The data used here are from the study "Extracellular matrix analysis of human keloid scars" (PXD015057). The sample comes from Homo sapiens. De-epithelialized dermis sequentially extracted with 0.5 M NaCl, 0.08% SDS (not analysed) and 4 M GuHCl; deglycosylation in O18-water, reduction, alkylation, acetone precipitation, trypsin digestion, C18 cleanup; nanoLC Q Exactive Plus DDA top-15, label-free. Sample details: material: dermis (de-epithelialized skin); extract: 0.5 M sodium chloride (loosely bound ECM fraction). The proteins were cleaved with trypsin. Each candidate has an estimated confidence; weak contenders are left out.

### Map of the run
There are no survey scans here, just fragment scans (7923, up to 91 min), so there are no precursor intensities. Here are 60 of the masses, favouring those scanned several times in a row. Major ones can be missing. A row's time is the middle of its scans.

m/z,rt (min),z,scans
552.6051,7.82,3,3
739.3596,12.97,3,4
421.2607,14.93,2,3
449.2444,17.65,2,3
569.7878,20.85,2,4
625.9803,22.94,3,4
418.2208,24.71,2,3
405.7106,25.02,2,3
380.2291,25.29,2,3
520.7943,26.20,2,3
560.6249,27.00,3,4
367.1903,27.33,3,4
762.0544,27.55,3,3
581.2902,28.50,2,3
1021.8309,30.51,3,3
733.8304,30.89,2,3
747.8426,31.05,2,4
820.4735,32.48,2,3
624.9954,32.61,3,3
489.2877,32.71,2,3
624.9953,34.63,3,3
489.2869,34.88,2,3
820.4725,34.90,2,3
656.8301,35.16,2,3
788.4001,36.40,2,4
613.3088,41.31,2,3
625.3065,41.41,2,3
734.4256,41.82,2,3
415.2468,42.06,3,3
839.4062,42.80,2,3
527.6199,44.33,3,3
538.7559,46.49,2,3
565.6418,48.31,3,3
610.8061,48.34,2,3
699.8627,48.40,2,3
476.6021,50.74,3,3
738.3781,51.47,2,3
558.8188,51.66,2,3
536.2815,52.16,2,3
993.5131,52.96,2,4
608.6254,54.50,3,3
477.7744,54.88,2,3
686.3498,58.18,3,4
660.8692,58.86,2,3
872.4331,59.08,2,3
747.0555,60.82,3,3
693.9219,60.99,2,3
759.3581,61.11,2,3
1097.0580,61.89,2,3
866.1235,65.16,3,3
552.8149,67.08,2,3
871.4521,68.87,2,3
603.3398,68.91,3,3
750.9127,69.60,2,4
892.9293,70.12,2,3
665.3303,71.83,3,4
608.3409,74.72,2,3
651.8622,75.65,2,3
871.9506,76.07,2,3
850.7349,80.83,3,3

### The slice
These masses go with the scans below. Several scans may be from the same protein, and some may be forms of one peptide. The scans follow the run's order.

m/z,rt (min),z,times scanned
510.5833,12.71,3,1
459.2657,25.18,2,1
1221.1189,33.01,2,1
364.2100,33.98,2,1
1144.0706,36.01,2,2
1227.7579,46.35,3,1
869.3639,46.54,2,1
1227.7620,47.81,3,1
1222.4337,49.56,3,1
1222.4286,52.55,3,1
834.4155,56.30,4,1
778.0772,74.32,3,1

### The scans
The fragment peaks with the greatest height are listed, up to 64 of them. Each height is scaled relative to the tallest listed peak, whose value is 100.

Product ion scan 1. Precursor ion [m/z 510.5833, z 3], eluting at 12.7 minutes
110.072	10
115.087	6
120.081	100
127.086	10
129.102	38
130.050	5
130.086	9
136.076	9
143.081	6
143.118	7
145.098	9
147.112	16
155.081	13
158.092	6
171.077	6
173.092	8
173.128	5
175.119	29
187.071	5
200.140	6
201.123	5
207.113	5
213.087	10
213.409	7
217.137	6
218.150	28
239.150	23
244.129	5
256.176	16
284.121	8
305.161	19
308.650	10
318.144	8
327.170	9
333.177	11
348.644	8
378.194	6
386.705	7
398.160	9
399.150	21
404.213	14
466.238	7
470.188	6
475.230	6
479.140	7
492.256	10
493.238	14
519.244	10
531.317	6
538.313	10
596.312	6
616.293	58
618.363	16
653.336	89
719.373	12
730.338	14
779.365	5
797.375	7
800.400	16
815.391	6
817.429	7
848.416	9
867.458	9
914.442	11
Peak annotations: 147.112: y1; 218.150: y2; 333.177: y3; 404.213: y4; 519.244: y5; 616.293: y6; 308.650: y6++; 730.338: y7; 256.176: b2; 538.313: b5; 653.336: b6; 327.170: b6++; 800.400: b7; 914.442: b8; 129.102: y1-H2O; 130.086: y1-NH3; 200.140: y2-H2O; 201.123: y2-NH3; 239.150: b2-NH3; 120.081: b2-NH3++; 187.071: internal DA; 213.087: internal PD; 399.150: internal PDAD; 470.188: internal PDADA
Likeliest peptide: VRPANDFNPDADAK - 99%

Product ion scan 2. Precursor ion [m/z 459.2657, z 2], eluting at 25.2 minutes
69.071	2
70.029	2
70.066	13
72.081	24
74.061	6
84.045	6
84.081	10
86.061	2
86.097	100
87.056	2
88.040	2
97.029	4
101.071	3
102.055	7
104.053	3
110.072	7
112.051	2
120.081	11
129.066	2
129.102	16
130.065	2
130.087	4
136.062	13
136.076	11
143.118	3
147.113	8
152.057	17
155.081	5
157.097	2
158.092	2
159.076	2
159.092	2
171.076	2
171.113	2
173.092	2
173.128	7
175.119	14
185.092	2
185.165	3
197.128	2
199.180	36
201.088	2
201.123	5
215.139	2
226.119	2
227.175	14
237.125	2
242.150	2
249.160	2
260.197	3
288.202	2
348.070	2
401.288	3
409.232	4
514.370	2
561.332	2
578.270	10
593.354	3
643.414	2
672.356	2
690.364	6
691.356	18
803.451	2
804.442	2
Peak annotations: 175.119: y1; 578.270: y6; 691.356: y7; 804.442: y8; 227.175: b2; 158.092: y1-NH3; 199.180: a2; 143.118: internal LG-CO; 171.113: internal LG; 86.097: Imm-L/I; 104.053: Imm-M
Likeliest peptide: IILGGSMAR - 90%

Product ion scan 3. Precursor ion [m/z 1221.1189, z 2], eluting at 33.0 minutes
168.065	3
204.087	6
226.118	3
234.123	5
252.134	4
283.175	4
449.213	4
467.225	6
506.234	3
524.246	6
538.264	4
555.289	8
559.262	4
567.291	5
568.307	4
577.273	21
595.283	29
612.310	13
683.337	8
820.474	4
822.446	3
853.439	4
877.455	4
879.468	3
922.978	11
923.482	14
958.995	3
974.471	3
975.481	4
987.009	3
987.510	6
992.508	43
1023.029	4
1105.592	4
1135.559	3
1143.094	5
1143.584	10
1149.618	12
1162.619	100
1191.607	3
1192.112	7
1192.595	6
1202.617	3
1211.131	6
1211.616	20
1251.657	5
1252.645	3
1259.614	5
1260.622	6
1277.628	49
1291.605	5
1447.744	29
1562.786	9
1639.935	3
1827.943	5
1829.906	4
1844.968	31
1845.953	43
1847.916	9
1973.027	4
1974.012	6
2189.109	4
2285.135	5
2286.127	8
Peak annotations: 555.289: y5; 612.310: y6; 1562.786: y17; 922.978: y20++; 1192.595: y26++; 822.446: b9; 879.468: b10; 1829.906: b21; 992.508: b23++; 538.264: y5-NH3; 595.283: y6-NH3; 252.134: internal PGP; 283.175: internal GKP; 923.482: y20++ 13C
Likeliest peptide: GARGPTGKPGPKGTSGGDGPPGPPGER - 90%

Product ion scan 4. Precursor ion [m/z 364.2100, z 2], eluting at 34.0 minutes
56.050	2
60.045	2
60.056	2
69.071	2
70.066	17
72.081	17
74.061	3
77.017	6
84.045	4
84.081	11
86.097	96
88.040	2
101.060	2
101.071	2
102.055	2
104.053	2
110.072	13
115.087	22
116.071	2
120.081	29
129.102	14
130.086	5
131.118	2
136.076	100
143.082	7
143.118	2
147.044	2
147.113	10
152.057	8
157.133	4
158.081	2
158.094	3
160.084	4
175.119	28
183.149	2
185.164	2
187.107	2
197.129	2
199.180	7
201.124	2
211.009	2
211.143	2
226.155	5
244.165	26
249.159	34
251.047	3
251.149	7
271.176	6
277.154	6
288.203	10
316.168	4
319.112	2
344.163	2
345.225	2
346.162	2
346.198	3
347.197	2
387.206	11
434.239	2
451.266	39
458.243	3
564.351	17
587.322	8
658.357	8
Peak annotations: 147.113: y1; 244.165: y2; 143.082: b2; 387.206: b4; 129.102: y1-H2O; 130.086: y1-NH3; 226.155: y2-H2O; 115.087: a2; 316.168: internal AMI; 70.066: Imm-P; 84.081: Imm-K-NH3; 86.097: Imm-L/I; 104.053: Imm-M
Likeliest peptide: AAMIPPK - 90%

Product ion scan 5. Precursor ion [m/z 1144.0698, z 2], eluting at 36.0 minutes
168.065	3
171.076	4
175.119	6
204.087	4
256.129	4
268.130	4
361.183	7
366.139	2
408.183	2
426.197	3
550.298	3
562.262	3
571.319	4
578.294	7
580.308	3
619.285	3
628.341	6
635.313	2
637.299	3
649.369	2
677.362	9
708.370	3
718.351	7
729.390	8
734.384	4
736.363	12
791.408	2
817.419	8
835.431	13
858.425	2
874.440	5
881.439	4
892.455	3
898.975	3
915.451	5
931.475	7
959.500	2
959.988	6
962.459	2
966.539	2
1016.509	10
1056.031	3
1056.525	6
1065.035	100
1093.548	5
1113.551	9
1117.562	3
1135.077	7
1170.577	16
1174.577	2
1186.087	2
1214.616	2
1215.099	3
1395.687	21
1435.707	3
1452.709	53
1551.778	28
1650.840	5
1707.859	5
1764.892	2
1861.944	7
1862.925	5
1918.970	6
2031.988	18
Peak annotations: 175.119: y1; 361.183: y3; 571.319: y5; 628.341: y6; 729.390: y7; 858.425: y8; 915.451: y9; 1016.509: y10; 1113.551: y11; 1170.577: y12; 1395.687: y14; 1452.709: y15; 1551.778: y16; 1650.840: y17; 1707.859: y18; 1764.892: y19; 1861.944: y20; 931.475: y20++; 1918.970: y21; 959.988: y21++; 1065.035: y23++; 1093.548: y24++; 256.129: b3; 426.197: b5; 637.299: b8; 736.363: b9; 835.431: b10; 892.455: b11; 1117.562: b13; 1174.577: b14; 1056.031: y23-H2O++; 1056.525: y23-NH3++; 562.262: b7-H2O; 619.285: b8-H2O; 718.351: b9-H2O; 817.419: b10-H2O; 874.440: b11-H2O; 708.370: a9; 1135.077: parent-H2O++; 171.076: internal P(+15.99)G; 268.130: internal GPP(+15.99)
Likeliest peptide: TGPP(+15.99)GPGGVVGPQGPTGETGPIGER - 90%

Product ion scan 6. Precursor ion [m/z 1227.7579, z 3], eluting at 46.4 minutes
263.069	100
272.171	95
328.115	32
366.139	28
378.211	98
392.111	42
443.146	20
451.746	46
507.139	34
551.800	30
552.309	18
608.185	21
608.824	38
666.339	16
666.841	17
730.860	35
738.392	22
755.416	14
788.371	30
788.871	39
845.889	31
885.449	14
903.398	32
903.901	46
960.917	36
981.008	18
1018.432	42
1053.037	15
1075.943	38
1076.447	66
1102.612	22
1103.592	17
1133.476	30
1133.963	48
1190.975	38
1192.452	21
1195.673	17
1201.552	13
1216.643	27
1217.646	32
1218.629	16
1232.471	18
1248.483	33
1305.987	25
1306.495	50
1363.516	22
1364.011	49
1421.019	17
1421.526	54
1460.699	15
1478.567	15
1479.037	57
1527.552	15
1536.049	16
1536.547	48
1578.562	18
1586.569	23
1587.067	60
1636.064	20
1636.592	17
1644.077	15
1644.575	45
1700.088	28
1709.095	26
Peak annotations: 272.171: y2; 755.416: y6; 378.211: y6++; 451.746: y7++; 1102.612: y9; 551.800: y9++; 1216.643: y10; 608.824: y10++; 666.339: y11++; 1460.699: y12; 730.860: y12++; 788.371: y13++; 845.889: y14++; 903.398: y15++; 960.917: y16++; 1018.432: y17++; 1075.943: y18++; 1190.975: y20++; 1248.483: y21++; 1305.987: y22++; 1363.516: y23++; 1421.019: y24++; 1536.049: y26++; 1586.569: y27++; 1644.077: y28++; 263.069: b2; 392.111: b3; 507.139: b4; 608.185: b5; 738.392: y6-NH3; 885.449: y7-NH3; 1527.552: y26-NH3++; 1700.088: y29-NH3++; 328.115: b3-CH4SO; 666.841: y11++ 13C; 788.871: y13++ 13C; 903.901: y15++ 13C; 1076.447: y18++ 13C; 1217.646: y10 13C; 1306.495: y22++ 13C; 1364.011: y23++ 13C; 1421.526: y24++ 13C; 1536.547: y26++ 13C; 1587.067: y27++ 13C; 1644.575: y28++ 13C
Likeliest peptide: DM(+15.99)EDTDDDDDDDDDDDDDDEDNSLFPTREPR selected as M+3 - 99%

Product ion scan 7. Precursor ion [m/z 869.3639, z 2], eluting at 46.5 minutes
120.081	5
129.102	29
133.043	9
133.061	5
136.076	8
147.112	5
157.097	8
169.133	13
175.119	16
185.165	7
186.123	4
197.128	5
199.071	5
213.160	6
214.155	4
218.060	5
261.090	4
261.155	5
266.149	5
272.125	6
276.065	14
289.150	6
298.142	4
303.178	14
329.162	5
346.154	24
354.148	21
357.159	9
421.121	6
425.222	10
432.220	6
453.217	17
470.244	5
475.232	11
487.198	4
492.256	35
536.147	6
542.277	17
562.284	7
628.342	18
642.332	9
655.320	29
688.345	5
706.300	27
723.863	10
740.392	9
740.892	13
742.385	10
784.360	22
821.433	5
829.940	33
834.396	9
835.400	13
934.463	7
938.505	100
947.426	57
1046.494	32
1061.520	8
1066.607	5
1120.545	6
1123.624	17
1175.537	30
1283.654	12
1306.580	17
Peak annotations: 175.119: y1; 492.256: y4; 655.320: y5; 784.360: y6; 947.426: y7; 1046.494: y8; 1175.537: y9; 1306.580: y10; 157.097: b2; 272.125: b3; 475.232: y4-NH3; 129.102: a2; 421.121: internal C(+57.02)ME; 536.147: internal DC(+57.02)ME; 133.043: Imm-C(cam); 136.076: Imm-Y
Likeliest peptide: GVDC(+57.02)MEVYEYPGYR - 99%

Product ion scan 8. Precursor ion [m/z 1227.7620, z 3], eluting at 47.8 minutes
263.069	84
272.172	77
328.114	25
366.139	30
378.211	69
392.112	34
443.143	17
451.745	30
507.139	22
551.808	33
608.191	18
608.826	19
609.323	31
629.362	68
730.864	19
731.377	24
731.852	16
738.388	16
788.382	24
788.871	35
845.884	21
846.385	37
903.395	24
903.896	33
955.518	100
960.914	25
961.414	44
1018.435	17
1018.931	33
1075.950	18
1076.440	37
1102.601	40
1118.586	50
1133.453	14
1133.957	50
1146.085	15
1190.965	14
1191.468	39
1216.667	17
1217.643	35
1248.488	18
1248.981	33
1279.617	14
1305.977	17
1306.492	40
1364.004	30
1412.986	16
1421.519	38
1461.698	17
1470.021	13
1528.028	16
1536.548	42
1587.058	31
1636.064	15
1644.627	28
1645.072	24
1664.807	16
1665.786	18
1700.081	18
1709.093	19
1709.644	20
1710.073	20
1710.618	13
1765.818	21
Peak annotations: 272.172: y2; 378.211: y6++; 451.745: y7++; 1102.601: y9; 551.808: y9++; 1217.643: y10; 609.323: y10++; 1461.698: y12; 788.871: y13++; 846.385: y14++; 903.896: y15++; 961.414: y16++; 1018.931: y17++; 1076.440: y18++; 1133.957: y19++; 1191.468: y20++; 1248.981: y21++; 1306.492: y22++; 1364.004: y23++; 1421.519: y24++; 1536.548: y26++; 1587.058: y27++; 1709.093: y29++; 263.069: b2; 392.112: b3; 507.139: b4; 608.191: b5; 738.388: y6-NH3; 1412.986: y24-NH3++; 1470.021: y25-H2O++; 1528.028: y26-NH3++; 1636.064: y28-NH3++; 1700.081: y29-H2O++; 328.114: b3-CH4SO; 443.143: b4-CH4SO
Likeliest peptide: DM(+15.99)EDTDDDDDDDDDDDDDDEDN(+0.98)SLFPTREPR selected as M+2 - 90%

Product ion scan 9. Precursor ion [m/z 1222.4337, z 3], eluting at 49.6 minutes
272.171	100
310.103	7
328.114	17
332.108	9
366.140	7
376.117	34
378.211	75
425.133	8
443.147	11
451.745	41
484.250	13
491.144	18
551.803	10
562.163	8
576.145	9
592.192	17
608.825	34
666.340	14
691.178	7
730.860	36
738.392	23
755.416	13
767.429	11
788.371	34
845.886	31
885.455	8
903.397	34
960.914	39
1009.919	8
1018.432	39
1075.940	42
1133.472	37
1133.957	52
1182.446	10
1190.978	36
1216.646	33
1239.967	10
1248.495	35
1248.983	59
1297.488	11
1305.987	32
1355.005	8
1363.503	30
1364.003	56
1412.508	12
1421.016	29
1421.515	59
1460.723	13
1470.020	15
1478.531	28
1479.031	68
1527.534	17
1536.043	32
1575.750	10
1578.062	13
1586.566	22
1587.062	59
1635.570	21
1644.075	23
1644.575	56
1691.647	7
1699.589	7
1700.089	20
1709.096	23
Peak annotations: 272.171: y2; 755.416: y6; 378.211: y6++; 451.745: y7++; 551.803: y9++; 1216.646: y10; 608.825: y10++; 666.340: y11++; 1460.723: y12; 730.860: y12++; 1575.750: y13; 788.371: y13++; 845.886: y14++; 903.397: y15++; 960.914: y16++; 1018.432: y17++; 1075.940: y18++; 1190.978: y20++; 1248.495: y21++; 1305.987: y22++; 1363.503: y23++; 1421.016: y24++; 1478.531: y25++; 1536.043: y26++; 1586.566: y27++; 1644.075: y28++; 376.117: b3; 491.144: b4; 592.192: b5; 738.392: y6-NH3; 885.455: y7-NH3; 1009.919: y17-NH3++; 1182.446: y20-NH3++; 1239.967: y21-NH3++; 1297.488: y22-NH3++; 1355.005: y23-NH3++; 1412.508: y24-NH3++; 1470.020: y25-NH3++; 1527.534: y26-NH3++; 1578.062: y27-NH3++; 1635.570: y28-NH3++; 1699.589: y29-H2O++; 1700.089: y29-NH3++; 332.108: internal DTD; 484.250: internal PTRE; 1364.003: y23++ 13C; 1421.515: y24++ 13C; 1479.031: y25++ 13C; 1587.062: y27++ 13C; 1644.575: y28++ 13C
Likeliest peptide: DMEDTDDDDDDDDDDDDDDEDNSLFPTREPR selected as M+3 - 99%

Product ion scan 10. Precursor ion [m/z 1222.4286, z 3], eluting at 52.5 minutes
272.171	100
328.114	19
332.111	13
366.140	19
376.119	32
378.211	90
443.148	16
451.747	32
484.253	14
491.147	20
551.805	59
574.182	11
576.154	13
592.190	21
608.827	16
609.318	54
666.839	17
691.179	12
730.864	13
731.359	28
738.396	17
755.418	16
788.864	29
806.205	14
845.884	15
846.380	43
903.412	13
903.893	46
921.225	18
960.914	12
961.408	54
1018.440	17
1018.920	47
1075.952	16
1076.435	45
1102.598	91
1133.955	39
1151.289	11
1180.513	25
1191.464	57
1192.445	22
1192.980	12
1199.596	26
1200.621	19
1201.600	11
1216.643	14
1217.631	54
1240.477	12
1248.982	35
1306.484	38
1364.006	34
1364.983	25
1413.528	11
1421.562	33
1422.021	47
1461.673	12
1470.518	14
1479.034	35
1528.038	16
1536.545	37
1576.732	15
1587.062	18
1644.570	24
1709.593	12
Peak annotations: 272.171: y2; 755.418: y6; 378.211: y6++; 451.747: y7++; 1102.598: y9; 551.805: y9++; 1217.631: y10; 609.318: y10++; 666.839: y11++; 731.359: y12++; 1576.732: y13; 788.864: y13++; 846.380: y14++; 903.893: y15++; 961.408: y16++; 1018.920: y17++; 1076.435: y18++; 1133.955: y19++; 1191.464: y20++; 1248.982: y21++; 1306.484: y22++; 1364.006: y23++; 1479.034: y25++; 1536.545: y26++; 1587.062: y27++; 1644.570: y28++; 376.119: b3; 491.147: b4; 592.190: b5; 738.396: y6-NH3; 1200.621: y10-NH3; 1240.477: y21-NH3++; 1470.518: y25-NH3++; 1528.038: y26-NH3++; 574.182: b5-H2O; 332.111: internal DTD; 484.253: internal PTRE
Likeliest peptide: DMEDTDDDDDDDDDDDDDDEDN(+0.98)SLFPTREPR selected as M+2 - 90%

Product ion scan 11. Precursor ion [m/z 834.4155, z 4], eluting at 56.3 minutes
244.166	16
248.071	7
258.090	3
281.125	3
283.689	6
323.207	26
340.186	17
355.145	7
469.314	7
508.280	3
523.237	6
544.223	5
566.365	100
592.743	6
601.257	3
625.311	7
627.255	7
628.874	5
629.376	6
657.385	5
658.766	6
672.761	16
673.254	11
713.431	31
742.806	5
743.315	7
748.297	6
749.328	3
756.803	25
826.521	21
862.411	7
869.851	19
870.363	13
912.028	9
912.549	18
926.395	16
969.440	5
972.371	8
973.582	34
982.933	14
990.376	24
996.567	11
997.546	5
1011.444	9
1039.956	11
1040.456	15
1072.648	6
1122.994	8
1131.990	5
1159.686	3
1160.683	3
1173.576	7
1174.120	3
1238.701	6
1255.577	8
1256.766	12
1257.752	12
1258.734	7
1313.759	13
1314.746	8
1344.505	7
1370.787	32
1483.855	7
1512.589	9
Peak annotations: 244.166: y2; 469.314: y4; 566.365: y5; 283.689: y5++; 713.431: y6; 826.521: y7; 973.582: y8; 1072.648: y9; 1159.686: y10; 628.874: y11++; 1313.759: y12; 657.385: y12++; 1370.787: y13; 1483.855: y14; 912.028: y17++; 248.071: b2; 990.376: b8; 544.223: b9++; 592.743: b10++; 1344.505: b11; 672.761: b11++; 1512.589: b13; 756.803: b13++; 869.851: b15++; 926.395: b16++; 982.933: b17++; 1011.444: b18++; 1039.956: b19++; 1131.990: b21++; 972.371: b8-H2O; 748.297: b13-NH3++; 1122.994: b21-H2O++; 258.090: internal C(+57.02)P; 323.207: internal PPK; 340.186: internal PEL; 355.145: internal C(+57.02)PP; 508.280: internal PAPEL; 629.376: y11++ 13C; 1040.456: b19++ 13C; 1160.683: y10 13C
Likeliest peptide: SC(+57.02)DKTHTC(+57.02)PPC(+57.02)PAPELLGGPSVFLFPPKPK - 99%

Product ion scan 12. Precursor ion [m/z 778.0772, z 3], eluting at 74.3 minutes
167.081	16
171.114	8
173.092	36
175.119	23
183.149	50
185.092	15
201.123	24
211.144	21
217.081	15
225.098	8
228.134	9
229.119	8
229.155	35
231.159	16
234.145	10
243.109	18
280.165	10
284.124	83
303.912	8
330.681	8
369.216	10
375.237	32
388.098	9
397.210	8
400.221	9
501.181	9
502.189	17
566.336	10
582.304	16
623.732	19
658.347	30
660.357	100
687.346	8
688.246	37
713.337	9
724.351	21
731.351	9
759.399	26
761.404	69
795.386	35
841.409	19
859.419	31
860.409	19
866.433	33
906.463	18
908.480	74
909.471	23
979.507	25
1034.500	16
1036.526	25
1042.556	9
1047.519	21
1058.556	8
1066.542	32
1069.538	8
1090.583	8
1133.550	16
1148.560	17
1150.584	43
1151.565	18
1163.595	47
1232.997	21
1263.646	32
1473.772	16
Peak annotations: 175.119: y1; 375.237: y3; 658.347: y6; 759.399: y7; 906.463: y8; 1148.560: y10; 173.092: b2; 731.351: b8; 859.419: b9; 1069.538: b11; 713.337: b8-H2O; 841.409: b9-H2O
Likeliest peptide: TAADTTGLQPILNQFTPAN(+0.98)ISR selected as M+2 - 50%; something unlisted - 50%

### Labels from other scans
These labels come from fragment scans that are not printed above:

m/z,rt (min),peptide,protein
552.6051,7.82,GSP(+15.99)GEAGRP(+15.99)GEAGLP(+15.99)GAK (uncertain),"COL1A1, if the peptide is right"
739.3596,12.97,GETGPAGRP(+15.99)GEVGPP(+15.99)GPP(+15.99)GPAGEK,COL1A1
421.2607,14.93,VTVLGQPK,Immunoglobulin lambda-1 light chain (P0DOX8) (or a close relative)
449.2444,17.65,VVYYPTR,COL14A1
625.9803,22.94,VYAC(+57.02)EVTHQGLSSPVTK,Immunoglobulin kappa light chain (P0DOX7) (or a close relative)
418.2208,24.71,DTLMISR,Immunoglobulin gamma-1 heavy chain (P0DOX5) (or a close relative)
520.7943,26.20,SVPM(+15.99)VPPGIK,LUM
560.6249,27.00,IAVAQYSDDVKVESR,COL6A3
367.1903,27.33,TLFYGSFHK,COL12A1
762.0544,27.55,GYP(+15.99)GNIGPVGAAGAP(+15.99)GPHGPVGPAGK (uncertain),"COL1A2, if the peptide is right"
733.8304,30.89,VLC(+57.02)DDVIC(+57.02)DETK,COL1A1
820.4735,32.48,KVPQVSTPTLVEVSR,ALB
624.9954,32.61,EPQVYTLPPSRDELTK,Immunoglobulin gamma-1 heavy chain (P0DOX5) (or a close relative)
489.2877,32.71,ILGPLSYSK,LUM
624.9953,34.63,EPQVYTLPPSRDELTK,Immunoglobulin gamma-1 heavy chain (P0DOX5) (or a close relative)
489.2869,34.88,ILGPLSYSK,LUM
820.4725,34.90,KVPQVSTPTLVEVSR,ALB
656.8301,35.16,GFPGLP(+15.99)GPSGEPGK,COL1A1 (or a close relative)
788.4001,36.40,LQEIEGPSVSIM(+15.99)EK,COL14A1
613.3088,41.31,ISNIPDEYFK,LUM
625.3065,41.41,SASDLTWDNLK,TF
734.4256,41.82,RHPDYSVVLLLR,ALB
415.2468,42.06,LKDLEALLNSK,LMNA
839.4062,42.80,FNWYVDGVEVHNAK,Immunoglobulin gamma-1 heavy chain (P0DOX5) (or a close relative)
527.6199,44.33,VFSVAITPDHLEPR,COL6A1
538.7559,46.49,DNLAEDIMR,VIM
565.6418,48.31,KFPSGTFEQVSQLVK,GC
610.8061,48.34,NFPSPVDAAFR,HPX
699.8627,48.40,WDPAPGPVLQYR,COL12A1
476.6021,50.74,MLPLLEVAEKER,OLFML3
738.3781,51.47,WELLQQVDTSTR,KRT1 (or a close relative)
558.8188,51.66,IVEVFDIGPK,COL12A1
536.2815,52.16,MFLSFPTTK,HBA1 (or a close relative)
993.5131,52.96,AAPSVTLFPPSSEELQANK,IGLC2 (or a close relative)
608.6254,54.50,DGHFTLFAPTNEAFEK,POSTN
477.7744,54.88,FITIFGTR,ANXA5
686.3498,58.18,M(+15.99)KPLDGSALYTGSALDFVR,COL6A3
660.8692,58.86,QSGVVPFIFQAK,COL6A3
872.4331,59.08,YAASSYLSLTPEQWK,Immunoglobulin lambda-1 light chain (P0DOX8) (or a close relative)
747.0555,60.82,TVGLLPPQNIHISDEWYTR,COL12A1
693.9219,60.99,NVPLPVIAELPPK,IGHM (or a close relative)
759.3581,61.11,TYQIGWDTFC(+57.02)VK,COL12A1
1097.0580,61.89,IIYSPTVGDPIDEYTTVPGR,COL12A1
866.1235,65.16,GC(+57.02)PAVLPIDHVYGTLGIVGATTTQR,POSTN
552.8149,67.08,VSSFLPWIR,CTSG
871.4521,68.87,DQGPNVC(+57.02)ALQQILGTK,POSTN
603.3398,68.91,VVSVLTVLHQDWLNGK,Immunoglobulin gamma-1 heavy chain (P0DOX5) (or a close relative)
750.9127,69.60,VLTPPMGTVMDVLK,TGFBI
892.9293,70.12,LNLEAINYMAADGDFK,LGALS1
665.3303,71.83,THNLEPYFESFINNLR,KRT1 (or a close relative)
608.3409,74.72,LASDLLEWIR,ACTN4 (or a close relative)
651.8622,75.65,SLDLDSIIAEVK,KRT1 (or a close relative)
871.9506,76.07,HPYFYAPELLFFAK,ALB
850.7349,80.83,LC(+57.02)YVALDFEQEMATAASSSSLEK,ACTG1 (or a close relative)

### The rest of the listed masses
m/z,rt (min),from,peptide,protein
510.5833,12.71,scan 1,VRPANDFNPDADAK,ANXA6
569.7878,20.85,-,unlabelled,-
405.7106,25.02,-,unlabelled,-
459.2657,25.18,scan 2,IILGGSMAR,THBS3
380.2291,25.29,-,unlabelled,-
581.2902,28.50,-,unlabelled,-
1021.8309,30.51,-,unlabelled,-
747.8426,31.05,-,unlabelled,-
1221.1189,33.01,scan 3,GARGPTGKPGPKGTSGGDGPPGPPGER,COL11A1
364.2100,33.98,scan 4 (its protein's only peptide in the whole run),AAMIPPK,PEAK1 (rests on one peptide)
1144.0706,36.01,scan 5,TGPP(+15.99)GPGGVVGPQGPTGETGPIGER,COL11A1
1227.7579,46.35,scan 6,DM(+15.99)EDTDDDDDDDDDDDDDDEDNSLFPTREPR selected as M+3,ASPN
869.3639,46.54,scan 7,GVDC(+57.02)MEVYEYPGYR,THBS3
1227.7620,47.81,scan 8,DM(+15.99)EDTDDDDDDDDDDDDDDEDN(+0.98)SLFPTREPR selected as M+2,ASPN
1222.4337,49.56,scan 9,DMEDTDDDDDDDDDDDDDDEDNSLFPTREPR selected as M+3,ASPN
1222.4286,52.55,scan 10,DMEDTDDDDDDDDDDDDDDEDN(+0.98)SLFPTREPR selected as M+2,ASPN
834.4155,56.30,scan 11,SC(+57.02)DKTHTC(+57.02)PPC(+57.02)PAPELLGGPSVFLFPPKPK,Immunoglobulin gamma-1 heavy chain (P0DOX5) (or a close relative)
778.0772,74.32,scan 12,TAADTTGLQPILNQFTPAN(+0.98)ISR selected as M+2 (uncertain),"ITGAV, if the peptide is right"

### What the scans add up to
- Scans 2 and 7: 2 peptides of Thrombospondin-3 (THBS3, P49746). These scans cover residues 189-197 and 286-299 of its 956 residues.
- Scans 3 and 5: 2 peptides of Collagen alpha-1(XI) chain (COL11A1, P12107). These scans cover residues 892-918 and 960-984 of its 1806 residues.